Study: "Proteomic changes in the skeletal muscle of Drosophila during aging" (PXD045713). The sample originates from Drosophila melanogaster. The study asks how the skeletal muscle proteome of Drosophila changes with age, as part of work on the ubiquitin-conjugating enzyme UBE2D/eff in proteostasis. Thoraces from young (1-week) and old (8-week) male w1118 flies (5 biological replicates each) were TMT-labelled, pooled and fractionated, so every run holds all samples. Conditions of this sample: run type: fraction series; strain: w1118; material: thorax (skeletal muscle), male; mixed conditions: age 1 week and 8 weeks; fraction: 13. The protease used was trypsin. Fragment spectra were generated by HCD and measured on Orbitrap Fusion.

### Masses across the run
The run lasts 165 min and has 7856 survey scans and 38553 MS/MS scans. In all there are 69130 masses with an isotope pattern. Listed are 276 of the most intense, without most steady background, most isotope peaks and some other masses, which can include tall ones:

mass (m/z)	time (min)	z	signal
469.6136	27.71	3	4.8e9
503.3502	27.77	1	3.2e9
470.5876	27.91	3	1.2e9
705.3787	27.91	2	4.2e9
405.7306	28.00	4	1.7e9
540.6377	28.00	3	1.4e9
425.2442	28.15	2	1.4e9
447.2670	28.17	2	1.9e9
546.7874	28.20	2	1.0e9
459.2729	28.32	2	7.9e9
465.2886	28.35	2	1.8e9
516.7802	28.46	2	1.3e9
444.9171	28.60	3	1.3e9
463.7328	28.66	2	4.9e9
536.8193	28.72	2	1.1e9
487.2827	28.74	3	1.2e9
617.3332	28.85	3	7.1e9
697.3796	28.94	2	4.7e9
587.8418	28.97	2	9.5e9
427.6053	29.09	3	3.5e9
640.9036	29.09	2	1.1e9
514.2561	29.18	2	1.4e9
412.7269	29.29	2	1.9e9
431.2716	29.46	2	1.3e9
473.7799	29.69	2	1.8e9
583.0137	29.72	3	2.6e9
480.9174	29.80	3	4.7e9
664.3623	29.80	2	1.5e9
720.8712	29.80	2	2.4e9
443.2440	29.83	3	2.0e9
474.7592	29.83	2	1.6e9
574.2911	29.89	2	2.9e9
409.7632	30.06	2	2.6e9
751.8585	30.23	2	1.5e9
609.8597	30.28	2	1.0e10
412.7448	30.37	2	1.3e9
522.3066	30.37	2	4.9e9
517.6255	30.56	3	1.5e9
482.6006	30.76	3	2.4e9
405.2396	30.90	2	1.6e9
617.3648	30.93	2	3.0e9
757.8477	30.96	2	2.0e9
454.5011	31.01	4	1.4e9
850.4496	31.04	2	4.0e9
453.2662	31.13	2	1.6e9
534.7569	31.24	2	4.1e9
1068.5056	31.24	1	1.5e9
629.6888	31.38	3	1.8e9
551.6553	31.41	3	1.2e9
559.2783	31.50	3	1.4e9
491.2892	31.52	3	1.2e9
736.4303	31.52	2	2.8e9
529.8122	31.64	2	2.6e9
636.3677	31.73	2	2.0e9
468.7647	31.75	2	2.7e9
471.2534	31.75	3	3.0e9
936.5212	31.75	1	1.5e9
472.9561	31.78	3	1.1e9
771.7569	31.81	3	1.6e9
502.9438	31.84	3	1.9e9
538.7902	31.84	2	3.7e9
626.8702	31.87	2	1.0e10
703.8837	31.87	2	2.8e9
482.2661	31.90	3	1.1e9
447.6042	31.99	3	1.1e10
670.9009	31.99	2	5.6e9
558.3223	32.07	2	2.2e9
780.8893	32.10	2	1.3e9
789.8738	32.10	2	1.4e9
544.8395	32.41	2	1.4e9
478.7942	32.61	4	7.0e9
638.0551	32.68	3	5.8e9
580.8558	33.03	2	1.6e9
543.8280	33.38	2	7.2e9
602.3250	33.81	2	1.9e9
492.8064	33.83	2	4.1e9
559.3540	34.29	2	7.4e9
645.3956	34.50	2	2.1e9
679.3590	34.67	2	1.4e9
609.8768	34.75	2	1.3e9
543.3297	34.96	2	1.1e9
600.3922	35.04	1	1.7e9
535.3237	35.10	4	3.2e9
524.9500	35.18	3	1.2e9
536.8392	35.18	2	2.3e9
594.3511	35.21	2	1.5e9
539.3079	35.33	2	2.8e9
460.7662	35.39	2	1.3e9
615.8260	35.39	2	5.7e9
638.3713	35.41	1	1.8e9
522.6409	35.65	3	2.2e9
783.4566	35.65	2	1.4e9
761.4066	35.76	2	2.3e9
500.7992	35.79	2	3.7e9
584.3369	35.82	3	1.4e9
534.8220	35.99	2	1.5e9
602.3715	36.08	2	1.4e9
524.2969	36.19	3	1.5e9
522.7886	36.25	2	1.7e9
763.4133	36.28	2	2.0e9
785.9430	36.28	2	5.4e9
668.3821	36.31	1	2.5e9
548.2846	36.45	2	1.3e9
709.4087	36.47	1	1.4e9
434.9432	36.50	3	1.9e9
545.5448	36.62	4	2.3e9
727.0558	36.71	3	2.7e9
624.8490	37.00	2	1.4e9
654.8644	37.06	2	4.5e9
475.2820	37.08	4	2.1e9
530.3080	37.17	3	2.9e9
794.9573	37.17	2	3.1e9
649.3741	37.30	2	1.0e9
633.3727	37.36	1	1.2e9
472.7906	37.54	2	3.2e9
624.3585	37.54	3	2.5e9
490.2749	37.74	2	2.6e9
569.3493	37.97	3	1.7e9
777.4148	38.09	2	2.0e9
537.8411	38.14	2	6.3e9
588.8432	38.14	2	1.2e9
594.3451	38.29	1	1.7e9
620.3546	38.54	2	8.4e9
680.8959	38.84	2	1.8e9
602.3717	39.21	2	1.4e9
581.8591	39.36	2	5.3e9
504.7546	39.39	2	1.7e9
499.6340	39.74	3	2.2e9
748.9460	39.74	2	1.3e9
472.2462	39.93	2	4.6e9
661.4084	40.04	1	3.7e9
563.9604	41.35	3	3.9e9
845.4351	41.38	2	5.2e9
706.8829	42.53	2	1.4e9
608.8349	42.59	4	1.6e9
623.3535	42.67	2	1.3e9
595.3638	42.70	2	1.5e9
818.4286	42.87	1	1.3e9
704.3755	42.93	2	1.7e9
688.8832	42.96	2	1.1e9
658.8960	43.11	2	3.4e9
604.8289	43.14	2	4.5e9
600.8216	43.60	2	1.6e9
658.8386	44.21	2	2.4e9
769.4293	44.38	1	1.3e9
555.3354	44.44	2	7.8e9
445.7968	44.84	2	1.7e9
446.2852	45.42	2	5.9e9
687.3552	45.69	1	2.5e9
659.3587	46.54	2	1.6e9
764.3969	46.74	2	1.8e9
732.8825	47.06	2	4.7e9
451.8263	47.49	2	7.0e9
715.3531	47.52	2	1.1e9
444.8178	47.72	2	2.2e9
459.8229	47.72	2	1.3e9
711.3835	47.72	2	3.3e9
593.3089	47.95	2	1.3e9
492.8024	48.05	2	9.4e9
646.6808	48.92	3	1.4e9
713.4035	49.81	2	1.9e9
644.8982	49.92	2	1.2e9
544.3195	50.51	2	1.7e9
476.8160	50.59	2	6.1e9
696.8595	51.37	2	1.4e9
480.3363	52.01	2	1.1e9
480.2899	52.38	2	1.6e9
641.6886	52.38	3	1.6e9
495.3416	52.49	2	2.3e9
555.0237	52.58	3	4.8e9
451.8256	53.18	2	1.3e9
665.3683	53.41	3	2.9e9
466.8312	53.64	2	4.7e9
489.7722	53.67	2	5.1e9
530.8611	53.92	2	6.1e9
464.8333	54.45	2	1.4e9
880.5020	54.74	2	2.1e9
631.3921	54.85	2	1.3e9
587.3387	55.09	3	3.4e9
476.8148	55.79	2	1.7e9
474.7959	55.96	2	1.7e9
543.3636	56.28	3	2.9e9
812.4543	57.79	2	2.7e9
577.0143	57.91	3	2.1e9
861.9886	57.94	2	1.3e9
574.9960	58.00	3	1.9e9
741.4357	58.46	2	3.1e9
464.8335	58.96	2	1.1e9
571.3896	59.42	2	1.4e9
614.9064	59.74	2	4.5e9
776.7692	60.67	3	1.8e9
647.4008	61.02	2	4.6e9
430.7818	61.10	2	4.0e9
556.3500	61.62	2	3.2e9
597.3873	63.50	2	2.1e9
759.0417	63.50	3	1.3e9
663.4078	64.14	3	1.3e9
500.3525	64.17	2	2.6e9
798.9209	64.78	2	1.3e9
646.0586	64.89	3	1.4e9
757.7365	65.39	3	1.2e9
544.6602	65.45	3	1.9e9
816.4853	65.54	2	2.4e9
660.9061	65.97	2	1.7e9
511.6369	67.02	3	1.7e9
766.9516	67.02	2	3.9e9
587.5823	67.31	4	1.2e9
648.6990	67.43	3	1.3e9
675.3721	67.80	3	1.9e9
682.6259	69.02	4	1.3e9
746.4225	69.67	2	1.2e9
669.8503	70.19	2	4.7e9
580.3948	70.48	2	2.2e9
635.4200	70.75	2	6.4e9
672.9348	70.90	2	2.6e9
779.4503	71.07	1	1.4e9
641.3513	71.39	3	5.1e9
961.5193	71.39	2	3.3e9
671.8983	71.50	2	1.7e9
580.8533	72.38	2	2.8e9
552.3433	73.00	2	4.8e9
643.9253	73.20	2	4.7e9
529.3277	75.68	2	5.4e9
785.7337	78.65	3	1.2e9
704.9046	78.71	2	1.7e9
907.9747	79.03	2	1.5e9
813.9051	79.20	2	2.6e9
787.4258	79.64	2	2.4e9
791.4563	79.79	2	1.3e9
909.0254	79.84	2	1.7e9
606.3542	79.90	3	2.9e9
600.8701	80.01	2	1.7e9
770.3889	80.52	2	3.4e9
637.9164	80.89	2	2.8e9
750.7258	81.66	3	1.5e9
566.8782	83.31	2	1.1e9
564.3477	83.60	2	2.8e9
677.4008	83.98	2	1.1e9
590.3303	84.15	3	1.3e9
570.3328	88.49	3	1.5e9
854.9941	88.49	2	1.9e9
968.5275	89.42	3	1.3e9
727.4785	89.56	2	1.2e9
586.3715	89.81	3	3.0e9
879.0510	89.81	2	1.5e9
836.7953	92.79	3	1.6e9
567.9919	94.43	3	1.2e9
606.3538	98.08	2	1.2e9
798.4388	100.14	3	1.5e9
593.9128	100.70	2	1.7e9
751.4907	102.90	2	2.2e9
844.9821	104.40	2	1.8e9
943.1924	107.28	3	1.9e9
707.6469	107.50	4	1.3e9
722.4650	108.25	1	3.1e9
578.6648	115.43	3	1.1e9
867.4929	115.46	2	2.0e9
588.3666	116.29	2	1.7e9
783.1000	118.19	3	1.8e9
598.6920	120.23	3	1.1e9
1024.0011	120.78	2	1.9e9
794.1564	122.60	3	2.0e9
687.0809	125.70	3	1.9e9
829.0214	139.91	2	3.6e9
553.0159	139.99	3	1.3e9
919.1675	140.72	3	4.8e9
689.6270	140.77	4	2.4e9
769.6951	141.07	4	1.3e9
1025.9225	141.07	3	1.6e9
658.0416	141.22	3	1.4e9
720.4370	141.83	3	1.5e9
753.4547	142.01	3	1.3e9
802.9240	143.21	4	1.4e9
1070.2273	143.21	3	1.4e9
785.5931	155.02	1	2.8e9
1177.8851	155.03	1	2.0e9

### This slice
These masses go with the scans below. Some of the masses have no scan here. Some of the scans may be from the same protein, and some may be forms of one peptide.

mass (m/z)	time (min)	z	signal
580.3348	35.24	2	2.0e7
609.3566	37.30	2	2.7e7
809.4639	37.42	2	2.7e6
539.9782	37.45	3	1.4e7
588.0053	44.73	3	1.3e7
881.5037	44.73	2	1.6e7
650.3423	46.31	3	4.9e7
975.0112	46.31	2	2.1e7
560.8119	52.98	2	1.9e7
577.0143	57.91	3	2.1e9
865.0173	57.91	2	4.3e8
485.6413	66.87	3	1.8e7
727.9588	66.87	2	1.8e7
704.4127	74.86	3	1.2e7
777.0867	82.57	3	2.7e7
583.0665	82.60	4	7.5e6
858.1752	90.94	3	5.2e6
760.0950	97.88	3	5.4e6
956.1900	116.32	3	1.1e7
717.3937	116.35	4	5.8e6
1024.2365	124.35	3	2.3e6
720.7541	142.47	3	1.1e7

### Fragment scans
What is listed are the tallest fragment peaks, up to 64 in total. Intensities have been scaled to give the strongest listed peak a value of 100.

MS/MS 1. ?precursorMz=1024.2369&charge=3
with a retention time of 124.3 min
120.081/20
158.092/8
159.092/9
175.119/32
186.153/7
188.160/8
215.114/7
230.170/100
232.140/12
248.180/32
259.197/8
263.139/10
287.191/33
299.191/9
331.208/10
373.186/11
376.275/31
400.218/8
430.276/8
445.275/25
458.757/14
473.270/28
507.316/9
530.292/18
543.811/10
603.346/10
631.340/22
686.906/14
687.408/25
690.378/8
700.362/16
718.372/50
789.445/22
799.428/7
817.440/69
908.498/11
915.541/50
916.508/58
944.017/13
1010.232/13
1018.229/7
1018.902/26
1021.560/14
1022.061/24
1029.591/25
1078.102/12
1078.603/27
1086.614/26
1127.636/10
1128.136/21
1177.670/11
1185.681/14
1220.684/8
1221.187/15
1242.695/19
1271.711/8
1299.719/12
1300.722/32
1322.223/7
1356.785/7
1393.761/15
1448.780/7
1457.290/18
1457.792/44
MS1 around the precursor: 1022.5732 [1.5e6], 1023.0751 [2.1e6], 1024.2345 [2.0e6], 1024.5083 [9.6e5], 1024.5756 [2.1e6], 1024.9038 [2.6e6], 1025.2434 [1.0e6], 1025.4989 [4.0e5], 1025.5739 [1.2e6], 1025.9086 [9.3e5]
Peak annotations: 120.081 is immonium F, 158.092 is y1-NH3, 159.092 is immonium W, 175.119 is y1, 215.114 is y2-NH3, 230.170 is cleaved tag, 232.140 is y2, 259.197 is a1, 287.191 is b1, 331.208 is y3, 373.186 is internal PFQ, 430.276 is y4, 445.275 is a2, 473.270 is b2, 530.292 is b3, 603.346 is a4, 631.340 is b4, 686.906 is y12^2, 690.378 is a5, 700.362 is b5-H2O, 718.372 is b5, 789.445 is a6, 799.428 is b6-H2O, 817.440 is b6, 915.541 is y8, 916.508 is b7, 1018.229 is parent-H2O^3, 1021.560 is y20^2, 1022.061 is y20^2 13C, 1029.591 is b8, 1078.102 is y21^2, 1078.603 is y21^2 13C, 1086.614 is b9, 1127.636 is y22^2, 1128.136 is y22^2 13C, 1185.681 is b10, 1220.684 is y24^2, 1221.187 is y24^2 13C, 1242.695 is y11-NH3, 1299.719 is y26^2
Call: (tmt)-GWGTSVVIGVAGAGQEISTRPFQLVVGR [99%]
From: Alcohol dehydrogenase class-3 (Fdh, P46415)

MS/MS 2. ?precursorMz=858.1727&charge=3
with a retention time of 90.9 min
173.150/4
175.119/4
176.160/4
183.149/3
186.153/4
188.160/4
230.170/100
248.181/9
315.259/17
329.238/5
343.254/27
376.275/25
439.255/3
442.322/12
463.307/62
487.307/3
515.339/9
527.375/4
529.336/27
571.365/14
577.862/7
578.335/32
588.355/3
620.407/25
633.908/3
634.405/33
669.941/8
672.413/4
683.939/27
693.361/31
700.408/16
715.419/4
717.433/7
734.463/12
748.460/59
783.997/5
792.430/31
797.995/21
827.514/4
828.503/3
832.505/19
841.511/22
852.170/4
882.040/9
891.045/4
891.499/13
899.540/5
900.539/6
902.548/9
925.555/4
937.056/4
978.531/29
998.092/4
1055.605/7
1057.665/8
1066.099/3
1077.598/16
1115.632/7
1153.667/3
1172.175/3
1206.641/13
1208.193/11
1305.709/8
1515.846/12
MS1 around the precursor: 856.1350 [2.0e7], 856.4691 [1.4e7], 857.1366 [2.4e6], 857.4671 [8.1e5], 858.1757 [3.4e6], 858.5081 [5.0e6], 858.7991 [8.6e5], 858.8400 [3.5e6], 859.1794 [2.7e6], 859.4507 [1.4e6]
Peak annotations: 230.170 is cleaved tag, 315.259 is a1, 343.254 is b1, 376.275 is y1, 439.255 is internal PIVE, 442.322 is b2, 463.307 is y2, 487.307 is internal EK(tmt), 529.336 is b5^2, 571.365 is b3, 577.862 is b6^2, 578.335 is y3, 634.405 is b7^2, 672.413 is a4, 683.939 is b8^2, 693.361 is y4, 700.408 is b4, 715.419 is internal VEEK(tmt), 748.460 is b9^2, 792.430 is y5, 797.995 is b10^2, 832.505 is b11-H2O^2, 841.511 is b11^2, 852.170 is parent-H2O^3, 882.040 is b12-H2O^2, 891.045 is b12^2, 891.499 is y6, 937.056 is y13^2, 978.531 is y7, 998.092 is b14^2, 1055.605 is b15^2, 1057.665 is b5, 1066.099 is y15^2, 1077.598 is y8, 1115.632 is y16^2, 1206.641 is y9, 1305.709 is y10, 1515.846 is y12
Call: (tmt)-IVEEK(tmt)PIVEVSVVDDSK(tmt) [99%]
From: Muscle-specific protein 300 kDa, isoform G (Msp300, M9MRJ4)

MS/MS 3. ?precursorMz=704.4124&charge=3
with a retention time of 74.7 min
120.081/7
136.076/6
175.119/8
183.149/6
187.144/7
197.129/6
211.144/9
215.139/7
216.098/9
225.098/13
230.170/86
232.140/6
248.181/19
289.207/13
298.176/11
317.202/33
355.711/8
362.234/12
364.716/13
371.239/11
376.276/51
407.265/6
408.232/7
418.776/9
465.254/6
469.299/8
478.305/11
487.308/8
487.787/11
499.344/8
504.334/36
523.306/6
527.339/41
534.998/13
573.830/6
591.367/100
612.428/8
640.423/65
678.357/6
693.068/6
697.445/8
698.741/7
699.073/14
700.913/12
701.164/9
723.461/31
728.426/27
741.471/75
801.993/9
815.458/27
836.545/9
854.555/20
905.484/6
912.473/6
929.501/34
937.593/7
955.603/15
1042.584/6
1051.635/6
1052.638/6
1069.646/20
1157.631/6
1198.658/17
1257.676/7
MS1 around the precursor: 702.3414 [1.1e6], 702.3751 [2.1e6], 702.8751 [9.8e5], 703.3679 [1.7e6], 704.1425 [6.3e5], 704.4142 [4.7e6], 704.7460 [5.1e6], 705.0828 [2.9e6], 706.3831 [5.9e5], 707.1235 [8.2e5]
Peak annotations: 183.149 is internal PL-CO, 187.144 is internal LT-CO, 197.129 is internal LT-H2O, 211.144 is internal PL, 215.139 is internal LT, 216.098 is internal TN, 225.098 is internal SH, 230.170 is cleaved tag, 289.207 is a1, 317.202 is b1, 355.711 is y4-H2O^2, 364.716 is y4^2, 376.276 is y1, 408.232 is y5^2, 465.254 is y6^2, 487.308 is y2-NH3, 499.344 is a3, 504.334 is y2, 527.339 is b3, 591.367 is y3, 612.428 is a4, 640.423 is b4, 698.741 is parent-NH3^3, 699.073 is parent-NH3^3 13C, 723.461 is b5-H2O, 728.426 is y4, 741.471 is b5, 815.458 is y5, 836.545 is b6-H2O, 854.555 is b6, 912.473 is y6-NH3, 929.501 is y6, 937.593 is b7-H2O, 955.603 is b7, 1042.584 is y7, 1051.635 is b8-H2O, 1052.638 is b8-H2O 13C, 1069.646 is b8, 1257.676 is y9
Call: (tmt)-SPLLTITNINSHSQK(tmt) [99%]
From: FI17817p1 (Tango5, Q9W2S1)

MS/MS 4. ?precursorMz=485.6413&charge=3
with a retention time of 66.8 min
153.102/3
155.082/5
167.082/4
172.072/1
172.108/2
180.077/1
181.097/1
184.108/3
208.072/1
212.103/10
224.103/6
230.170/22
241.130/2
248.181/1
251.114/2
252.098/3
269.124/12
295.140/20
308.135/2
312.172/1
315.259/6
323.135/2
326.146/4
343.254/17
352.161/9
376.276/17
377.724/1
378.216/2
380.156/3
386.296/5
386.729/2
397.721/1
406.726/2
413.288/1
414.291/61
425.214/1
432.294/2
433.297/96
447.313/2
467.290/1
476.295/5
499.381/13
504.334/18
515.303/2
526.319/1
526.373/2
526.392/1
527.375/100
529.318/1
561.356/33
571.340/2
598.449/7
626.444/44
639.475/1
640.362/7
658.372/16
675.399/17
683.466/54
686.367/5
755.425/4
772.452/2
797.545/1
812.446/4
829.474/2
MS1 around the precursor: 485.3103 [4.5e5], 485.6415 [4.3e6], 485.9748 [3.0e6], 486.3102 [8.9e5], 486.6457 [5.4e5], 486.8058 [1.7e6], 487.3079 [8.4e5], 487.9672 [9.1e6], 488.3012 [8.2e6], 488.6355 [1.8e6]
Peak annotations: 155.082 is internal GP, 172.072 is internal NG, 184.108 is internal PN-CO, 212.103 is internal PN, 230.170 is cleaved tag, 269.124 is internal GPN, 315.259 is a1, 326.146 is internal GPNG, 343.254 is b1, 376.276 is y1, 378.216 is y6-NH3^2, 386.296 is a2, 386.729 is y6^2, 406.726 is y7-NH3^2, 414.291 is b2, 433.297 is y2, 499.381 is a3, 504.334 is y3, 527.375 is b3, 561.356 is y4, 598.449 is a4, 626.444 is b4, 658.372 is y5-NH3, 675.399 is y5, 683.466 is b5, 755.425 is y6-NH3, 772.452 is y6, 812.446 is y7-NH3, 829.474 is y7
Call: (tmt)-LALVGPNGAGK(tmt) [99%]
From: ATP-binding cassette sub-family F member 2 (Dmel\CG9281, Q9VXR5)

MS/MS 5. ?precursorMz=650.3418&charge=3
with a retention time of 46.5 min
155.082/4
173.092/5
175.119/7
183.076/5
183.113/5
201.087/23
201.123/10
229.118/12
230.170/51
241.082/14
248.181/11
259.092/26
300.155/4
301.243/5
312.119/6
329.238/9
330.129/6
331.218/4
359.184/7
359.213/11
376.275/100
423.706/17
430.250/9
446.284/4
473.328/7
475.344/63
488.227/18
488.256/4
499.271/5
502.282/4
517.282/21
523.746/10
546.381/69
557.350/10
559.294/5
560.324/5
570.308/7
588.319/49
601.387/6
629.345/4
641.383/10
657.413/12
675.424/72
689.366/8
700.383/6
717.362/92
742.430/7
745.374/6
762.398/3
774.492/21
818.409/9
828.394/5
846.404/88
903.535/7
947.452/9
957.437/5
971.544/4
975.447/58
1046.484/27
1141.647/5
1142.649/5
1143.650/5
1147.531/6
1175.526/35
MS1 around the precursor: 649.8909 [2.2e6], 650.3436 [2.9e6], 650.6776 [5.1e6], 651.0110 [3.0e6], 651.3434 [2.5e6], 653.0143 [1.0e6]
Peak annotations: 173.092 is internal AE-CO, 183.076 is internal AE-H2O, 201.087 is internal AE, 201.123 is internal EV-CO, 229.118 is internal EV, 230.170 is cleaved tag, 241.082 is internal EE-H2O, 259.092 is internal EE, 300.155 is internal AEV, 312.119 is internal AEE-H2O, 330.129 is internal AEE, 331.218 is a1, 359.213 is b1, 376.275 is y1, 430.250 is b2, 475.344 is y2, 499.271 is b3-H2O, 517.282 is b3, 546.381 is y3, 560.324 is a4, 570.308 is b4-H2O, 588.319 is b4, 657.413 is y4-H2O, 675.424 is y4, 689.366 is a5, 717.362 is b5, 774.492 is y5, 818.409 is a6, 828.394 is b6-H2O, 846.404 is b6, 903.535 is y6, 947.452 is a7, 957.437 is b7-H2O, 975.447 is b7, 1046.484 is b8, 1147.531 is a9, 1175.526 is b9
Call: (tmt)-EASAEEEAEVEAVK(tmt) [99%]
From: RE20510p (tmn, Q8I0D4)

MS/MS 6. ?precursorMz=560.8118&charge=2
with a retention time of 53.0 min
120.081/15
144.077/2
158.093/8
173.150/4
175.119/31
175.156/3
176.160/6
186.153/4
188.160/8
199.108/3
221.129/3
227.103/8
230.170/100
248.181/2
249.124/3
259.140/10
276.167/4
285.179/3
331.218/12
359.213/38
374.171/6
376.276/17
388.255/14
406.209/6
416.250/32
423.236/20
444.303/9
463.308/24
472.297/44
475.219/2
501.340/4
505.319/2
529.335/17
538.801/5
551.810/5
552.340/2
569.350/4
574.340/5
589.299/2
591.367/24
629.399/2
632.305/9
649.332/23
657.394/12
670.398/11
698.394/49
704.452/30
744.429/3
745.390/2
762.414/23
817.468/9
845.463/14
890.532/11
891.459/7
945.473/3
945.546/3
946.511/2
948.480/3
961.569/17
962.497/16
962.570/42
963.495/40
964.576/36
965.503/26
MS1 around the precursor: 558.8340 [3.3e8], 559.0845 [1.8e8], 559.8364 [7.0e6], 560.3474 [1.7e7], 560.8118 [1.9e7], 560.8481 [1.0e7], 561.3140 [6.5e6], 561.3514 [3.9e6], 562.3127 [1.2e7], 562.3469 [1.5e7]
Peak annotations: 120.081 is immonium F, 158.093 is y1-NH3, 175.119 is y1, 230.170 is cleaved tag, 259.140 is y2-NH3, 276.167 is y2, 331.218 is a1, 359.213 is b1, 374.171 is internal PEF, 406.209 is y3-NH3, 423.236 is y3, 444.303 is a2, 472.297 is b2, 475.219 is internal PEFT, 551.810 is parent-H2O^2, 569.350 is b3, 632.305 is y5-NH3, 649.332 is y5, 670.398 is a4, 698.394 is b4, 745.390 is y6-NH3, 762.414 is y6, 817.468 is a5, 845.463 is b5, 946.511 is b6
Call: (tmt)-ELPEFTR [99%]
From: Alphabet, isoform E (alph, Q961C5)

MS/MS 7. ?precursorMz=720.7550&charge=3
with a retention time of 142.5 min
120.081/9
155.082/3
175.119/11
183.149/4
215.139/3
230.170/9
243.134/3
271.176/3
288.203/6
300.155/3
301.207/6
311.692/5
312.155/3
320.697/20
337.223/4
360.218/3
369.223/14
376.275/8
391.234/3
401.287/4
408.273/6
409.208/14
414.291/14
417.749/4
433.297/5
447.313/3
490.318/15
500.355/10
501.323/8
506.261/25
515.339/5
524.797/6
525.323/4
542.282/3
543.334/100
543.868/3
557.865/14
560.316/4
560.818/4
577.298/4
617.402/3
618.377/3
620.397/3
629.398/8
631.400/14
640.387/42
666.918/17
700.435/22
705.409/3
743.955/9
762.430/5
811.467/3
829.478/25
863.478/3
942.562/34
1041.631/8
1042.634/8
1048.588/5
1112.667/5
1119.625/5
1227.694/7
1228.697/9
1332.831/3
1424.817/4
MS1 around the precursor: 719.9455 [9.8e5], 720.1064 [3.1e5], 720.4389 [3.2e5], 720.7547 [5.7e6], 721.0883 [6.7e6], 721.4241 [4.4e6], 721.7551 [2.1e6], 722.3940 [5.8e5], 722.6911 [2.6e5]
Peak annotations: 175.119 is y1, 215.139 is internal LE-CO, 230.170 is cleaved tag, 243.134 is internal LE, 271.176 is y2-NH3, 288.203 is y2, 300.155 is internal AEV, 301.207 is b1, 312.155 is internal PVD, 391.234 is internal PPPV, 401.287 is y3, 409.208 is internal PPVD, 414.291 is b2, 500.355 is y4, 506.261 is internal PPPVD, 515.339 is a3, 525.323 is b3-H2O, 543.334 is b3, 577.298 is internal PPPVDA, 629.398 is y5, 640.387 is b4, 700.435 is y6, 811.467 is y7-H2O, 829.478 is y7, 942.562 is y8, 1041.631 is y9, 1042.634 is y9 13C, 1048.588 is b8, 1112.667 is y10, 1119.625 is b9, 1227.694 is y11, 1228.697 is y11 13C
Call: (tmt)-ALEPPPVDAVIEAEVLLR [99%]
From: Dosage compensation regulator mle (mle, P24785)

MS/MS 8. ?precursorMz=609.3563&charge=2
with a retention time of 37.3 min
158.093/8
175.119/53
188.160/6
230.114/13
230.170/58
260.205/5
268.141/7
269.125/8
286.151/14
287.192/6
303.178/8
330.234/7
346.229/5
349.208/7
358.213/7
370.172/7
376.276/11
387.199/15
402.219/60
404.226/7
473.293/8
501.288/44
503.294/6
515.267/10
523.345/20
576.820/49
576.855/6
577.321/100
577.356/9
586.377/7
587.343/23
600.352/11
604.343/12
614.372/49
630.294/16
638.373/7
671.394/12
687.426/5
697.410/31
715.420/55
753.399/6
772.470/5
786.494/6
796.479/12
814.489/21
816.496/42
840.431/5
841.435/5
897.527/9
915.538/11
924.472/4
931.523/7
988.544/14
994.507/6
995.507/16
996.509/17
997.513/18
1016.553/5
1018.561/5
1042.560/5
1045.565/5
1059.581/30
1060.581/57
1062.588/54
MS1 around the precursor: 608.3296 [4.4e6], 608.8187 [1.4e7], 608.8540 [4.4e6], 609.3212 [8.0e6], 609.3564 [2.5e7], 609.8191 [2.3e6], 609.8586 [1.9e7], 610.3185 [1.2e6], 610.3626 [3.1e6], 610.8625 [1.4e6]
Peak annotations: 158.093 is y1-NH3, 175.119 is y1, 230.114 is internal TQ, 230.170 is cleaved tag, 286.151 is y2-NH3, 287.192 is b1, 303.178 is y2, 387.199 is y3-NH3, 402.219 is b2, 404.226 is y3, 473.293 is a3, 501.288 is b3, 503.294 is y4, 586.377 is a4, 600.352 is parent-H2O^2, 604.343 is y5, 614.372 is b4, 687.426 is a5, 697.410 is b5-H2O, 715.420 is b5, 786.494 is a6, 796.479 is b6-H2O, 814.489 is b6, 816.496 is y7, 897.527 is b7-H2O, 915.538 is b7, 931.523 is y8
Call: (tmt)-GDVITVTQR [99%]
From: Rho-type guanine nucleotide exchange factor, isoform F (RtGEF, A8DZ19)

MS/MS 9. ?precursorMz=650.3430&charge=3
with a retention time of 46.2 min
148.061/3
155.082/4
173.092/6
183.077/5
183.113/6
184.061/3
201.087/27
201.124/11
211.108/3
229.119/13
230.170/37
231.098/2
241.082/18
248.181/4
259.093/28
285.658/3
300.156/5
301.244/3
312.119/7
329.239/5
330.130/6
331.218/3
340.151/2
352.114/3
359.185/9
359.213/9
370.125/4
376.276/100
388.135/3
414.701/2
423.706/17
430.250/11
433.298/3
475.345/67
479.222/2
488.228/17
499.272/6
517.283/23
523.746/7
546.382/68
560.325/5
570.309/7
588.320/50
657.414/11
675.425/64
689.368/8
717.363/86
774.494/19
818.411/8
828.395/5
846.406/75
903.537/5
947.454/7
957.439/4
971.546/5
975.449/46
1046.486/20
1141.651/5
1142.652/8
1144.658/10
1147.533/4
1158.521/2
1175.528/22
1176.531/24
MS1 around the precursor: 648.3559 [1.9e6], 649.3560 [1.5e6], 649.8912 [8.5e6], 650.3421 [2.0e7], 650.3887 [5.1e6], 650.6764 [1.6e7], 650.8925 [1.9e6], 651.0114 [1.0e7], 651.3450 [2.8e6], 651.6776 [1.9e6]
Same precursor as scan 5 and at about the same time. Recurring here: that scan's b8, b9, y1, y2, y3, y4, y5 and y6.
Peak annotations: 173.092 is internal AE-CO, 183.077 is internal AE-H2O, 201.087 is internal AE, 201.124 is internal EV-CO, 211.108 is internal EV-H2O, 229.119 is internal EV, 230.170 is cleaved tag, 231.098 is internal EE-CO, 241.082 is internal EE-H2O, 259.093 is internal EE, 300.156 is internal AEV, 312.119 is internal AEE-H2O, 330.130 is internal AEE, 331.218 is a1, 359.213 is b1, 370.125 is internal EEE-H2O, 376.276 is y1, 388.135 is internal EEE, 430.250 is b2, 475.345 is y2, 499.272 is b3-H2O, 517.283 is b3, 546.382 is y3, 560.325 is a4, 570.309 is b4-H2O, 588.320 is b4, 657.414 is y4-H2O, 675.425 is y4, 689.368 is a5, 717.363 is b5, 774.494 is y5, 818.411 is a6, 828.395 is b6-H2O, 846.406 is b6, 903.537 is y6, 947.454 is a7, 957.439 is b7-H2O, 975.449 is b7, 1046.486 is b8, 1147.533 is a9, 1175.528 is b9, 1176.531 is b9 13C
Call: (tmt)-EASAEEEAEVEAVK(tmt) [99%]
From: RE20510p (tmn, Q8I0D4)

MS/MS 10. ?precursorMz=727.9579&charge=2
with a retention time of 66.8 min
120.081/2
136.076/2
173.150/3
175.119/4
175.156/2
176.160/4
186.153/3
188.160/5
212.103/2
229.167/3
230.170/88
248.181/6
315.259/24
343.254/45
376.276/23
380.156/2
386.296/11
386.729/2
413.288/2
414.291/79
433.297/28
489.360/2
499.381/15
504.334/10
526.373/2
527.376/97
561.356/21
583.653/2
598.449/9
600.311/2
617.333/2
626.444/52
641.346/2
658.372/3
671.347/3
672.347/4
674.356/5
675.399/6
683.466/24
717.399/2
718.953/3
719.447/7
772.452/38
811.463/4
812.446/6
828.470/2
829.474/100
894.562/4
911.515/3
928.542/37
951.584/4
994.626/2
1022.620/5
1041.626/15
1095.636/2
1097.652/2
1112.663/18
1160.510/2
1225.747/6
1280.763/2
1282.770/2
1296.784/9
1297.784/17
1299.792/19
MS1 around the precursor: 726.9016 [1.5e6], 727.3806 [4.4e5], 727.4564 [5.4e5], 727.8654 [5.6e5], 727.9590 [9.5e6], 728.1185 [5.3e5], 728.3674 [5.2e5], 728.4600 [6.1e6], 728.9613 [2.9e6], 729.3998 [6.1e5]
The same neutral mass as scan 4, at another charge and at about the same time. Shared peaks include that scan's y1, y2, y3, y4, y5, y6, y6^2 and y7.
Peak annotations: 212.103 is internal PN, 230.170 is cleaved tag, 315.259 is a1, 343.254 is b1, 376.276 is y1, 386.296 is a2, 386.729 is y6^2, 414.291 is b2, 433.297 is y2, 499.381 is a3, 504.334 is y3, 527.376 is b3, 561.356 is y4, 598.449 is a4, 626.444 is b4, 658.372 is y5-NH3, 675.399 is y5, 683.466 is b5, 718.953 is parent-H2O^2, 719.447 is parent-NH3^2, 772.452 is y6, 812.446 is y7-NH3, 829.474 is y7, 894.562 is b7, 911.515 is y8-NH3, 928.542 is y8, 951.584 is b8, 994.626 is a9, 1022.620 is b9, 1041.626 is y9, 1095.636 is y10-NH3, 1112.663 is y10
Call: (tmt)-LALVGPNGAGK(tmt) [99%]
From: ATP-binding cassette sub-family F member 2 (Dmel\CG9281, Q9VXR5)

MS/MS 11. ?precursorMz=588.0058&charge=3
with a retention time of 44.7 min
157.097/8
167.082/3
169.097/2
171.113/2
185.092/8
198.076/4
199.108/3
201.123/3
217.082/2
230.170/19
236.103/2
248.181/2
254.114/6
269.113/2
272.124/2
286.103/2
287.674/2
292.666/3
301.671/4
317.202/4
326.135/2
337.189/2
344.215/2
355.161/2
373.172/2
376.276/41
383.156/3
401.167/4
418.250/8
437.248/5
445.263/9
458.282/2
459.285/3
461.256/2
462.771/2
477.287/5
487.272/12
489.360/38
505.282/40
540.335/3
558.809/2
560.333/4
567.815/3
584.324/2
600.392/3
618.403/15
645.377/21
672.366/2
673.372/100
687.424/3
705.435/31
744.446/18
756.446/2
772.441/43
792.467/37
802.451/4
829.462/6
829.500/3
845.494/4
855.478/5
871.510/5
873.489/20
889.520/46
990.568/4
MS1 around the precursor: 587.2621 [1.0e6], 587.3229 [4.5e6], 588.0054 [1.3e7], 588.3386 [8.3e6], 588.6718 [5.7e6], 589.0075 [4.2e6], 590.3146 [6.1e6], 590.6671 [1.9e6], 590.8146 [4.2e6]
Peak annotations: 157.097 is internal SP-CO, 167.082 is internal SP-H2O, 169.097 is internal PA, 171.113 is internal AV, 185.092 is internal SP, 199.108 is internal TP, 201.123 is internal VT, 217.082 is internal SE, 230.170 is cleaved tag, 254.114 is internal PSS-H2O, 272.124 is internal PSS, 317.202 is b1, 344.215 is y4-H2O^2, 373.172 is internal TPSS, 376.276 is y1, 401.167 is internal PSSE, 418.250 is b2, 445.263 is y6^2, 477.287 is a3, 487.272 is b3-H2O, 489.360 is y2, 505.282 is b3, 584.324 is b4-H2O, 600.392 is y3-H2O, 618.403 is y3, 645.377 is a5, 673.372 is b5, 687.424 is y4-H2O, 705.435 is y4, 744.446 is a6, 772.441 is b6, 792.467 is y5, 845.494 is a7, 855.478 is b7-H2O, 871.510 is y6-H2O, 873.489 is b7, 889.520 is y6, 990.568 is y7
Call: (tmt)-STSPAVTPSSELK(tmt) [99%]
From: Muscle-specific protein 300 kDa, isoform G (Msp300, M9MRJ4)

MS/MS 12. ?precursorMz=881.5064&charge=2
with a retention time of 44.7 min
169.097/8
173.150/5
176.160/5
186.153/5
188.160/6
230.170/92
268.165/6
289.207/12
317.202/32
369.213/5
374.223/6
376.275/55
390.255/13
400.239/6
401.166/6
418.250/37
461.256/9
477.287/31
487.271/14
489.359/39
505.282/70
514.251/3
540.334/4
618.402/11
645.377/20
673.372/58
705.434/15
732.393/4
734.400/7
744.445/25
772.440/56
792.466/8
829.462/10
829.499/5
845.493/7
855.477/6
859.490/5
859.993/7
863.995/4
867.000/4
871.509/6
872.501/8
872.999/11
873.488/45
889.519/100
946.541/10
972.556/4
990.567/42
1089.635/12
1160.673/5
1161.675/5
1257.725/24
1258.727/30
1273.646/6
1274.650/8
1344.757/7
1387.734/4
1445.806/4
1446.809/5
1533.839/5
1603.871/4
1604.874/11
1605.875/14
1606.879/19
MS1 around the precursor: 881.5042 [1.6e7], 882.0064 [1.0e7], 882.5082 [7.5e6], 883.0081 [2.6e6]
The same neutral mass as scan 11, in a different charge state and at about the same time. Shared peaks include scan 11's b7, y1, y2, y3, y4, y5, y6 and y7.
Peak annotations: 169.097 is internal PA, 230.170 is cleaved tag, 268.165 is internal PAV, 289.207 is a1, 317.202 is b1, 369.213 is internal PAVT, 376.275 is y1, 390.255 is a2, 400.239 is b2-H2O, 401.166 is internal PSSE, 418.250 is b2, 477.287 is a3, 487.271 is b3-H2O, 489.359 is y2, 505.282 is b3, 514.251 is internal PSSEL, 618.402 is y3, 645.377 is a5, 673.372 is b5, 705.434 is y4, 744.445 is a6, 772.440 is b6, 792.466 is y5, 845.493 is a7, 855.477 is b7-H2O, 871.509 is y6-H2O, 872.501 is parent-H2O^2, 872.999 is parent-H2O^2 13C, 873.488 is b7, 889.519 is y6, 972.556 is y7-H2O, 990.567 is y7, 1089.635 is y8, 1160.673 is y9, 1161.675 is y9 13C, 1257.725 is y10, 1258.727 is y10 13C, 1273.646 is b11, 1274.650 is b11 13C, 1344.757 is y11, 1445.806 is y12, 1446.809 is y12 13C
Call: (tmt)-STSPAVTPSSELK(tmt) [99%]
From: Muscle-specific protein 300 kDa, isoform G (Msp300, M9MRJ4)

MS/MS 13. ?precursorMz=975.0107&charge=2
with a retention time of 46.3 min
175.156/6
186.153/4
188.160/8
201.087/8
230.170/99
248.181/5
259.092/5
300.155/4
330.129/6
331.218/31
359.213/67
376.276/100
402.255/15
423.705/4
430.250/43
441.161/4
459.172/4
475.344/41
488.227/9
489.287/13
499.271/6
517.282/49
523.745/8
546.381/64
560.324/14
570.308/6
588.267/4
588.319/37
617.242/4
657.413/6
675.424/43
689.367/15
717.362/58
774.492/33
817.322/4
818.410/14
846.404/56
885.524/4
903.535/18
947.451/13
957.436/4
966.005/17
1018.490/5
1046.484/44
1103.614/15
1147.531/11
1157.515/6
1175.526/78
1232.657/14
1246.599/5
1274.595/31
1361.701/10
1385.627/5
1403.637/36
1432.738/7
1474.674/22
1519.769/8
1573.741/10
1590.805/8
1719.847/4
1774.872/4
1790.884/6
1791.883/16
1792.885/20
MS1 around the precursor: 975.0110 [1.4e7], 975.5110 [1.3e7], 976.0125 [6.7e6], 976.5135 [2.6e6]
The same neutral mass as scan 9, at another charge and at about the same time. The peaks in common include that scan's b8, b9, y1, y2, y3, y4, y5 and y6.
Peak annotations: 201.087 is internal AE, 230.170 is cleaved tag, 259.092 is internal EE, 300.155 is internal AEV, 330.129 is internal AEE, 331.218 is a1, 359.213 is b1, 376.276 is y1, 402.255 is a2, 430.250 is b2, 459.172 is internal AEEE, 475.344 is y2, 489.287 is a3, 499.271 is b3-H2O, 517.282 is b3, 546.381 is y3, 560.324 is a4, 570.308 is b4-H2O, 588.319 is b4, 657.413 is y4-H2O, 675.424 is y4, 689.367 is a5, 717.362 is b5, 774.492 is y5, 818.410 is a6, 846.404 is b6, 885.524 is y6-H2O, 903.535 is y6, 957.436 is b7-H2O, 966.005 is parent-H2O^2, 1018.490 is a8, 1046.484 is b8, 1103.614 is y8, 1147.531 is a9, 1157.515 is b9-H2O, 1175.526 is b9, 1232.657 is y9, 1246.599 is a10, 1274.595 is b10, 1361.701 is y10, 1385.627 is b11-H2O, 1403.637 is b11, 1432.738 is y11, 1474.674 is b12, 1519.769 is y12, 1573.741 is b13, 1590.805 is y13
Call: (tmt)-EASAEEEAEVEAVK(tmt) [99%]
From: RE20510p (tmn, Q8I0D4)

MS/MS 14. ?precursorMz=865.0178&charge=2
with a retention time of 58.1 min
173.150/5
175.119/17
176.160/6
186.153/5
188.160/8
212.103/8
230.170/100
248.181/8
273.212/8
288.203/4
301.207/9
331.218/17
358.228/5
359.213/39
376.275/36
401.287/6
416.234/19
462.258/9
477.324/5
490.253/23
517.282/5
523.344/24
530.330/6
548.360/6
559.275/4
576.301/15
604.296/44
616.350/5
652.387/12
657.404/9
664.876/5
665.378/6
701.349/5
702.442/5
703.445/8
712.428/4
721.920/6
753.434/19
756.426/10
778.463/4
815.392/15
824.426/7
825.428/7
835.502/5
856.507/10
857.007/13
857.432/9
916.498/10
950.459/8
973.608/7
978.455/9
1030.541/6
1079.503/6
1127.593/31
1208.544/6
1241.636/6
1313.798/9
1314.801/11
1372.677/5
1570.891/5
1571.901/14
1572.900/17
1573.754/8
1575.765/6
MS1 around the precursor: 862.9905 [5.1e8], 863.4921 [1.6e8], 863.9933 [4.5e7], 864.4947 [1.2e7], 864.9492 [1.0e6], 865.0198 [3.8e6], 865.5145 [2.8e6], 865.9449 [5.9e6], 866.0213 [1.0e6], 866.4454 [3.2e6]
Peak annotations: 175.119 is y1, 230.170 is cleaved tag, 273.212 is a1, 288.203 is y2, 301.207 is b1, 401.287 is y3, 416.234 is b2, 517.282 is b3, 530.330 is y4, 616.350 is b4, 657.404 is y9^2, 664.876 is b8^2, 665.378 is b8^2 13C, 756.426 is y6, 856.507 is parent-NH3^2, 857.007 is parent-NH3^2 13C, 973.608 is b5, 1313.798 is y9, 1314.801 is y9 13C
Call: (tmt)-ADTVK(tmt)PEELLR [99%]
From: RE20510p (tmn, Q8I0D4)

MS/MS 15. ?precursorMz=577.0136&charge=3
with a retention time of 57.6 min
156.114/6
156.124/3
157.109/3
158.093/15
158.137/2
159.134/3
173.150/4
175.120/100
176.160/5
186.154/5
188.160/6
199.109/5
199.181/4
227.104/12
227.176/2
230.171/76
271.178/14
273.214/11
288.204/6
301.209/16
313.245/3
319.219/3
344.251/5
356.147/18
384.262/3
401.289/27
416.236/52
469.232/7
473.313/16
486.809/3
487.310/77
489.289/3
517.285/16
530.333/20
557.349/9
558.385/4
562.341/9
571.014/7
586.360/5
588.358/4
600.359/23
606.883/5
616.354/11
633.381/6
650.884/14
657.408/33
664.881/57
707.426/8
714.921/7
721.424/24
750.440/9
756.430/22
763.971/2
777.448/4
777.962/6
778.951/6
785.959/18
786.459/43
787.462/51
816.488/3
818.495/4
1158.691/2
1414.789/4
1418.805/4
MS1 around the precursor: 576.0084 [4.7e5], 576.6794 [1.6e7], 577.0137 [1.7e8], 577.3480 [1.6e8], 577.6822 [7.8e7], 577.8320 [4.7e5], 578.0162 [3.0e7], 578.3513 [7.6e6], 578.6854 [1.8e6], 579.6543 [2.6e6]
The same neutral mass as scan 14, at another charge and at about the same time. Recurring here: that scan's b4, b8^2, y1, y2, y3, y4, y6 and y9^2.
Peak annotations: 157.109 is y1-H2O, 158.093 is y1-NH3, 175.120 is y1, 199.109 is internal PE-CO, 199.181 is internal LL-CO, 227.104 is internal PE, 227.176 is internal LL, 230.171 is cleaved tag, 271.178 is y2-NH3, 273.214 is a1, 288.204 is y2, 301.209 is b1, 356.147 is internal PEE, 384.262 is y3-NH3, 401.289 is y3, 416.236 is b2, 469.232 is internal PEEL, 487.310 is b5^2, 489.289 is a3, 517.285 is b3, 530.333 is y4, 557.349 is y7^2, 558.385 is internal TVK(tmt), 571.014 is parent-H2O^3, 588.358 is a4, 600.359 is b7^2, 606.883 is y8^2, 616.354 is b4, 657.408 is y9^2, 664.881 is b8^2, 714.921 is y10^2, 721.424 is b9^2, 756.430 is y6, 777.962 is b10^2
Call: (tmt)-ADTVK(tmt)PEELLR [99%]
From: RE20510p (tmn, Q8I0D4)

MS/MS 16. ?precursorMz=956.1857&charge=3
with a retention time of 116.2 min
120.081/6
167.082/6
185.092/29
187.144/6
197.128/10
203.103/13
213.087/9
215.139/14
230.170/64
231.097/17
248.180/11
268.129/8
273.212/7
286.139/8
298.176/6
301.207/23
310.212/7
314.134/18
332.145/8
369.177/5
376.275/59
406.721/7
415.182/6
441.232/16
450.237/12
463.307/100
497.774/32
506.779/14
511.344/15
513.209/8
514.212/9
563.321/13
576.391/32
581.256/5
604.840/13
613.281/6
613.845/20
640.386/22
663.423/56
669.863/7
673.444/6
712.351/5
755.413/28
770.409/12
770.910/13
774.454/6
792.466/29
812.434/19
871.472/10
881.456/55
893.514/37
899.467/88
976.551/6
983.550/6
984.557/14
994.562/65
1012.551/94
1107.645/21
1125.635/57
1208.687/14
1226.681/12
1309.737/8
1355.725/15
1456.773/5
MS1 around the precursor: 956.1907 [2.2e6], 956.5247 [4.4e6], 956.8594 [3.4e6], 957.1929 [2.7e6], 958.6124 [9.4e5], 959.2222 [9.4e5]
Peak annotations: 185.092 is internal TT-H2O, 187.144 is internal IT-CO, 197.128 is internal IT-H2O, 203.103 is internal TT, 213.087 is internal TE-H2O, 215.139 is internal IT, 230.170 is cleaved tag, 231.097 is internal TE, 273.212 is a1, 301.207 is b1, 314.134 is internal TET-H2O, 332.145 is internal TET, 376.275 is y1, 415.182 is internal LEDG, 463.307 is y2, 511.344 is b3, 576.391 is y3, 640.386 is b4, 663.423 is y4, 755.413 is b5, 774.454 is y5-H2O, 792.466 is y5, 812.434 is b6, 871.472 is y14^2, 881.456 is b7-H2O, 893.514 is y6, 899.467 is b7, 976.551 is y7-H2O, 984.557 is y16^2, 994.562 is y7, 1012.551 is b8, 1107.645 is y8, 1125.635 is b9, 1208.687 is y9, 1226.681 is b10, 1309.737 is y10, 1355.725 is b11, 1456.773 is b12
Call: (tmt)-APLEDGSIITETTTTITTESLSK(tmt) [99%]
From: Muscle-specific protein 300 kDa, isoform G (Msp300, M9MRJ4)

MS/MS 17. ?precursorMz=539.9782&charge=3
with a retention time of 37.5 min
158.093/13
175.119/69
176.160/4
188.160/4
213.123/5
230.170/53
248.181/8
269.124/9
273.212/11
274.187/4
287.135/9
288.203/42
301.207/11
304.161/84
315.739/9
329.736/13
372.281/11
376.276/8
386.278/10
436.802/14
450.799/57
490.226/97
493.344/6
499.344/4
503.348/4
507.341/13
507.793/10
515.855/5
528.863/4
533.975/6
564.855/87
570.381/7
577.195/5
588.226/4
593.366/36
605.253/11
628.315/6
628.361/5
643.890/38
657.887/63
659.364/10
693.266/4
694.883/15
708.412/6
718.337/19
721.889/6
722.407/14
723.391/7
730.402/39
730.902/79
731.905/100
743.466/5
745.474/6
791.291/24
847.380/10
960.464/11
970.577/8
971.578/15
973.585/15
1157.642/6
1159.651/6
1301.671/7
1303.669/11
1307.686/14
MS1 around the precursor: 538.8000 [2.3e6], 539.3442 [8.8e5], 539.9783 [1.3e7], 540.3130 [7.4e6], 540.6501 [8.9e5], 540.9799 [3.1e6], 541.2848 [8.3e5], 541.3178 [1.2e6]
Peak annotations: 158.093 is y1-NH3, 175.119 is y1, 230.170 is cleaved tag, 273.212 is a1, 287.135 is y2-NH3, 301.207 is b1, 304.161 is y2, 329.736 is b2^2, 386.278 is b3^2, 450.799 is b4^2, 490.226 is y4, 507.341 is b5^2, 533.975 is parent-H2O^3, 564.855 is b6^2, 588.226 is y5-NH3, 593.366 is b7^2, 605.253 is y5, 657.887 is b8^2, 659.364 is y9^2, 718.337 is y6, 722.407 is b9^2, 847.380 is y7, 960.464 is y8
Call: (tmt)-AK(tmt)LEIDGEER [99%]
From: Serine/threonine-protein phosphatase 4 regulatory subunit 2 (PPP4R2r, Q9W2U4)

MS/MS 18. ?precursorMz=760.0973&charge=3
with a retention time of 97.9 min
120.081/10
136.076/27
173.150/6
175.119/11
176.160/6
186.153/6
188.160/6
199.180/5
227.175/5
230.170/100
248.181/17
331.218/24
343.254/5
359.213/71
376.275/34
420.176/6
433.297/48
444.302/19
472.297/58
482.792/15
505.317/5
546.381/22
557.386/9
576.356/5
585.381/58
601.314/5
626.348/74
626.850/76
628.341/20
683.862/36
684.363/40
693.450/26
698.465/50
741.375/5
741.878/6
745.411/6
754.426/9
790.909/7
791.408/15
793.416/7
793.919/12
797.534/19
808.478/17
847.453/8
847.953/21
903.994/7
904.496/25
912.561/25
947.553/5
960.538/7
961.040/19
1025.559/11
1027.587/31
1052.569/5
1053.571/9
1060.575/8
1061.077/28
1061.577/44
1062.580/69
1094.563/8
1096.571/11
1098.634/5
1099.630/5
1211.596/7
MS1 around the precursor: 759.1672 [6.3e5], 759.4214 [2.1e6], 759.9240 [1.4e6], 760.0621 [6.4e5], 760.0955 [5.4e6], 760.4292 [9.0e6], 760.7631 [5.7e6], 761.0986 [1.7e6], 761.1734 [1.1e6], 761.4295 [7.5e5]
Peak annotations: 120.081 is immonium F, 199.180 is internal II-CO, 227.175 is internal II, 230.170 is cleaved tag, 331.218 is a1, 359.213 is b1, 376.275 is y1, 433.297 is y2, 444.302 is a2, 472.297 is b2, 482.792 is y6^2, 546.381 is y3, 557.386 is a3, 585.381 is b3, 626.348 is y9^2, 626.850 is y9^2 13C, 683.862 is y10^2, 684.363 is y10^2 13C, 693.450 is y4, 698.465 is b4, 741.375 is y11^2, 741.878 is y11^2 13C, 754.426 is parent-NH3^3, 790.909 is y12^2, 793.416 is b12^2, 793.919 is b12^2 13C, 797.534 is b5, 808.478 is y5, 847.453 is y13^2, 903.994 is y14^2, 912.561 is b6, 947.553 is y6-NH3, 960.538 is y15^2, 1027.587 is b7, 1098.634 is b8, 1099.630 is b8 13C
Call: (tmt)-EIILVDDASERDFLGK(tmt) [99%]
From: Polypeptide N-acetylgalactosaminyltransferase 5 (Pgant5, Q6WV17)

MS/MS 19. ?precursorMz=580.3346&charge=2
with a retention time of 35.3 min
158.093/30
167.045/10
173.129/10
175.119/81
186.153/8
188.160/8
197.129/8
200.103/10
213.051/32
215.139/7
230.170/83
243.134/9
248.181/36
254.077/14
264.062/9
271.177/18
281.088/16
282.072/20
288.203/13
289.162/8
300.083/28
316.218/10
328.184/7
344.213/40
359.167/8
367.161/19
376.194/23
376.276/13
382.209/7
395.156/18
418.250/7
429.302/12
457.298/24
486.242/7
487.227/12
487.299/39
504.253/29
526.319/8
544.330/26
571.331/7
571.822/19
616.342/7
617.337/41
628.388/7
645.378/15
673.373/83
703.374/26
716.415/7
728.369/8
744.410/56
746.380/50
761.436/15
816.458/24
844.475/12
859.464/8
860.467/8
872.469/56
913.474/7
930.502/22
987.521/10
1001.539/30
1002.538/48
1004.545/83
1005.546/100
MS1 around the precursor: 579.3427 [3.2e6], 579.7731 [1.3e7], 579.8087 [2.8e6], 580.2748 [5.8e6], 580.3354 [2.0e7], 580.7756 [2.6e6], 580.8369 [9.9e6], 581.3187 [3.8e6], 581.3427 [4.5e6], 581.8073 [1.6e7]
Peak annotations: 158.093 is y1-NH3, 175.119 is y1, 230.170 is cleaved tag, 271.177 is y2-NH3, 288.203 is y2, 316.218 is a1, 344.213 is b1, 429.302 is a2, 457.298 is b2, 526.319 is b3-H2O, 544.330 is b3, 571.331 is parent-H2O^2, 571.822 is parent-NH3^2, 616.342 is y5, 703.374 is y6, 716.415 is a5, 744.410 is b5, 816.458 is y7, 844.475 is a6, 872.469 is b6
Call: (tmt)-NISAEQLR [75%]; alternatively (tmt)-NISEAQLR [25%]
The order of two neighbouring residues is in doubt.
From: Hyls1 centriolar and ciliogenesis associated (Hyls1, B7YZW2), if the peptide is right

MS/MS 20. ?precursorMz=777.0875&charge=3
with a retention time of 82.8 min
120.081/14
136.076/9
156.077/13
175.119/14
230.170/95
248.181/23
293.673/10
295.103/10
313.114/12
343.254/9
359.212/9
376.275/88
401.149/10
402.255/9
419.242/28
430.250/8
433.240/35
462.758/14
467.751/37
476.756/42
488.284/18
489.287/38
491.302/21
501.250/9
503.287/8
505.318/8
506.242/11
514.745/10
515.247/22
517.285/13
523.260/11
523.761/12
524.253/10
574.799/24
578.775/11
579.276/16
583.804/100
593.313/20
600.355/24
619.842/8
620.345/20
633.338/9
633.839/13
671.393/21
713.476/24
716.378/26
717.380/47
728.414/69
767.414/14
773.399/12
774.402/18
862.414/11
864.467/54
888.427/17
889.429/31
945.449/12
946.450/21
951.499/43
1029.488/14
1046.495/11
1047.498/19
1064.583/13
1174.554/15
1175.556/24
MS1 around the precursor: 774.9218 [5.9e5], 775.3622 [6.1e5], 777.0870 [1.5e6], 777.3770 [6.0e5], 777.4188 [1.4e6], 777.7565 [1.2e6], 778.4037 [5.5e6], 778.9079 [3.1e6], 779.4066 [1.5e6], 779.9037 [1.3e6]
Peak annotations: 120.081 is immonium F, 230.170 is cleaved tag, 376.275 is y1, 433.240 is b7^2, 467.751 is b8-H2O^2, 476.756 is b8^2, 491.302 is y2, 517.285 is b9-H2O^2, 574.799 is b10-H2O^2, 583.804 is b10^2, 600.355 is b4, 620.345 is y3, 633.338 is b11^2, 633.839 is b11^2 13C, 671.393 is b5, 728.414 is b6, 767.414 is y4, 864.467 is y5, 951.499 is y6, 1064.583 is y7
Call: (tmt)-GLAEAGHSVDVISPFEDK(tmt) [98%]
From: UDP-glucuronosyltransferase (Ugt36E1, Q9VJ45)

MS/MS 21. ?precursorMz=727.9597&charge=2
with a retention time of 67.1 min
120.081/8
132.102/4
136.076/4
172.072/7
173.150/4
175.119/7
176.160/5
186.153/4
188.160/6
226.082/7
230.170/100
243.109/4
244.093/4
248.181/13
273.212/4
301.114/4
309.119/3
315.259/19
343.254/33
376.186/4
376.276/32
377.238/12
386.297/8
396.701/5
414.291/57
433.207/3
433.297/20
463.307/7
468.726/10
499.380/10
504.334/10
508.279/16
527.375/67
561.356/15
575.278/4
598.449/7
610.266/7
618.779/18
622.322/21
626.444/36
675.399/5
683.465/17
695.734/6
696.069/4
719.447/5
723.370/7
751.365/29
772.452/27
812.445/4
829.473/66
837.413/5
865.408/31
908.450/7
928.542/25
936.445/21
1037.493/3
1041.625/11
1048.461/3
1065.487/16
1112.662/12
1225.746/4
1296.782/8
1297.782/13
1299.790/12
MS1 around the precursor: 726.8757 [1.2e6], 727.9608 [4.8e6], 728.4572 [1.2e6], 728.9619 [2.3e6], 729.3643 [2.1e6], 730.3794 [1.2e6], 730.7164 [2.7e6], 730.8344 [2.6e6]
Same neutral mass as scan 4, at another charge and at about the same time. The peaks in common include that scan's b5, y1, y2, y3, y4, y5, y6 and y7.
Peak annotations: 172.072 is internal NG, 230.170 is cleaved tag, 243.109 is internal NGA, 315.259 is a1, 343.254 is b1, 376.276 is y1, 386.297 is a2, 414.291 is b2, 433.297 is y2, 499.380 is a3, 504.334 is y3, 527.375 is b3, 561.356 is y4, 598.449 is a4, 626.444 is b4, 675.399 is y5, 683.465 is b5, 719.447 is parent-NH3^2, 772.452 is y6, 812.445 is y7-NH3, 829.473 is y7, 928.542 is y8, 1041.625 is y9, 1112.662 is y10
Call: (tmt)-LALVGPNGAGK(tmt) [99%]
From: ATP-binding cassette sub-family F member 2 (Dmel\CG9281, Q9VXR5)

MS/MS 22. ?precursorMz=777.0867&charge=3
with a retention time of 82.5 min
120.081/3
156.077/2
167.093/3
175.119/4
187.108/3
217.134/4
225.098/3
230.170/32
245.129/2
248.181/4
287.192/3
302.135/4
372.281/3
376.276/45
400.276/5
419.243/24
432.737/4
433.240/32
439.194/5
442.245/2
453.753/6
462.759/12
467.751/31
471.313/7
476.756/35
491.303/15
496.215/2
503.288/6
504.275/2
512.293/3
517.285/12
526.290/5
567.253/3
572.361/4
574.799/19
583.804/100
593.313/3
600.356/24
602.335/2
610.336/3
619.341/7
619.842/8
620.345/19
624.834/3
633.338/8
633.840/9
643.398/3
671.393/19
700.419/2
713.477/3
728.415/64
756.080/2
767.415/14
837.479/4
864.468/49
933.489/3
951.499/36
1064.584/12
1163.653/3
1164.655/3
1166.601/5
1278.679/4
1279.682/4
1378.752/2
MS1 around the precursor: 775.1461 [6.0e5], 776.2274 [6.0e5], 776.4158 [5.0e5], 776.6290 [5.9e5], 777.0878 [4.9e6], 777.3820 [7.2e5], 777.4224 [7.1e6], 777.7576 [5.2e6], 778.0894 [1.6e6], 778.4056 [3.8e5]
Same precursor as scan 20 and at about the same time. The peaks in common include scan 20's b11^2, y1, y2, y3, y4, y5, y6 and y7.
Peak annotations: 120.081 is immonium F, 187.108 is internal SV, 217.134 is internal PF-CO, 225.098 is internal HS, 230.170 is cleaved tag, 245.129 is internal PF, 287.192 is b1, 302.135 is internal SVD, 372.281 is a2, 376.276 is y1, 400.276 is b2, 432.737 is y5^2, 433.240 is b7^2, 439.194 is internal HSVD, 467.751 is b8-H2O^2, 471.313 is b3, 476.756 is b8^2, 491.303 is y2, 517.285 is b9-H2O^2, 526.290 is b9^2, 572.361 is a4, 574.799 is b10-H2O^2, 583.804 is b10^2, 600.356 is b4, 602.335 is y3-H2O, 620.345 is y3, 633.338 is b11^2, 633.840 is b11^2 13C, 643.398 is a5, 671.393 is b5, 700.419 is a6, 728.415 is b6, 767.415 is y4, 864.468 is y5, 933.489 is y6-H2O, 951.499 is y6, 1064.584 is y7, 1163.653 is y8, 1164.655 is y8 13C, 1166.601 is b10, 1278.679 is y9, 1279.682 is y9 13C, 1378.752 is b12
Call: (tmt)-GLAEAGHSVDVISPFEDK(tmt) [99%]
From: UDP-glucuronosyltransferase (Ugt36E1, Q9VJ45)

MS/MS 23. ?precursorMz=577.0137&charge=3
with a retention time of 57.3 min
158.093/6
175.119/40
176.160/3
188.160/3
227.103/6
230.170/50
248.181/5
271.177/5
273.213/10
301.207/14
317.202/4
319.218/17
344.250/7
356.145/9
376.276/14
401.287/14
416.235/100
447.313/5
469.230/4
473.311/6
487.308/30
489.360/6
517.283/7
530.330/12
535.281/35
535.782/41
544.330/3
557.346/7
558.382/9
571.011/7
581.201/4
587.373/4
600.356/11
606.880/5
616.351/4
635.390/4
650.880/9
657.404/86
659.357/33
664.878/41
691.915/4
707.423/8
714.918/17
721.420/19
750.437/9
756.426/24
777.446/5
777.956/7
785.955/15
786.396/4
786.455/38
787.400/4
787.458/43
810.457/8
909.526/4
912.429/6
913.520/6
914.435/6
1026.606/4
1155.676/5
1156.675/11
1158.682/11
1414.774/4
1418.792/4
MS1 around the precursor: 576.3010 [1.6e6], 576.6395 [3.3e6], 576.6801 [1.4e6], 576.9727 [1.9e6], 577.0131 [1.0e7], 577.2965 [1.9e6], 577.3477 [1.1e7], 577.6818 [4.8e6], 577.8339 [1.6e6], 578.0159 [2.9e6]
The same precursor as scan 15 and at about the same time. The peaks in common include scan 15's y1, y3, y4, y6, y7^2, y8^2, y9^2 and y10^2.
Peak annotations: 158.093 is y1-NH3, 175.119 is y1, 227.103 is internal PE, 230.170 is cleaved tag, 271.177 is y2-NH3, 273.213 is a1, 301.207 is b1, 356.145 is internal PEE, 401.287 is y3, 416.235 is b2, 469.230 is internal PEEL, 487.308 is b5^2, 517.283 is b3, 530.330 is y4, 557.346 is y7^2, 558.382 is internal TVK(tmt), 571.011 is parent-H2O^3, 600.356 is b7^2, 606.880 is y8^2, 616.351 is b4, 657.404 is y9^2, 664.878 is b8^2, 714.918 is y10^2, 721.420 is b9^2, 756.426 is y6, 777.956 is b10^2
Call: (tmt)-ADTVK(tmt)PEELLR [99%]
From: RE20510p (tmn, Q8I0D4)

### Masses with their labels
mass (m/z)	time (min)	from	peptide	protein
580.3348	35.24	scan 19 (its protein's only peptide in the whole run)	(tmt)-NISAEQLR (uncertain)	Hyls1, if the peptide is right (rests on one peptide)
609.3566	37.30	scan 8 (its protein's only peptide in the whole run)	(tmt)-GDVITVTQR	RtGEF (rests on one peptide)
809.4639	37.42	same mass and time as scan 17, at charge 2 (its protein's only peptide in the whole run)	(tmt)-AK(tmt)LEIDGEER	PPP4R2r (rests on one peptide)
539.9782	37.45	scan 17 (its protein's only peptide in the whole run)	(tmt)-AK(tmt)LEIDGEER	PPP4R2r (rests on one peptide)
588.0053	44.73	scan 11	(tmt)-STSPAVTPSSELK(tmt)	Msp300
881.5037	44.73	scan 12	(tmt)-STSPAVTPSSELK(tmt)	Msp300
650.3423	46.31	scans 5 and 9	(tmt)-EASAEEEAEVEAVK(tmt)	tmn
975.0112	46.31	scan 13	(tmt)-EASAEEEAEVEAVK(tmt)	tmn
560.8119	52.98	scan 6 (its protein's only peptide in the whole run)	(tmt)-ELPEFTR	alph (rests on one peptide)
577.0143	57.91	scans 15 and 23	(tmt)-ADTVK(tmt)PEELLR	tmn
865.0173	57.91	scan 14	(tmt)-ADTVK(tmt)PEELLR	tmn
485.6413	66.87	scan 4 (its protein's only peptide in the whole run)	(tmt)-LALVGPNGAGK(tmt)	ATP-binding cassette sub-family F member 2 (Q9VXR5) (rests on one peptide)
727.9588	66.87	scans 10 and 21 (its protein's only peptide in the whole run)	(tmt)-LALVGPNGAGK(tmt)	ATP-binding cassette sub-family F member 2 (Q9VXR5) (rests on one peptide)
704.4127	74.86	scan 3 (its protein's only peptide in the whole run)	(tmt)-SPLLTITNINSHSQK(tmt)	Tango5 (rests on one peptide)
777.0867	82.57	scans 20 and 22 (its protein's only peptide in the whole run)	(tmt)-GLAEAGHSVDVISPFEDK(tmt)	Ugt36E1 (rests on one peptide)
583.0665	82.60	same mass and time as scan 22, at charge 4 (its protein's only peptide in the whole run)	(tmt)-GLAEAGHSVDVISPFEDK(tmt)	Ugt36E1 (rests on one peptide)
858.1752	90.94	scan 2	(tmt)-IVEEK(tmt)PIVEVSVVDDSK(tmt)	Msp300
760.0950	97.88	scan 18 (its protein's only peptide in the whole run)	(tmt)-EIILVDDASERDFLGK(tmt)	Pgant5 (rests on one peptide)
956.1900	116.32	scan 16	(tmt)-APLEDGSIITETTTTITTESLSK(tmt)	Msp300
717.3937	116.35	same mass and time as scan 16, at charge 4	(tmt)-APLEDGSIITETTTTITTESLSK(tmt)	Msp300
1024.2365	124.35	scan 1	(tmt)-GWGTSVVIGVAGAGQEISTRPFQLVVGR	Fdh
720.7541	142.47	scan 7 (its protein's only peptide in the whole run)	(tmt)-ALEPPPVDAVIEAEVLLR	mle (rests on one peptide)

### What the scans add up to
- Scans 2, 11, 12 and 16: 3 peptides of Muscle-specific protein 300 kDa, isoform G (Msp300, M9MRJ4). These scans cover residues 2287-2299, 2864-2886 and 2991-3007 of its 13540 residues.
- Scans 5, 9, 13, 14, 15 and 23: 2 peptides of RE20510p (tmn, Q8I0D4). These scans cover residues 380-393 and 734-744 of its 952 residues.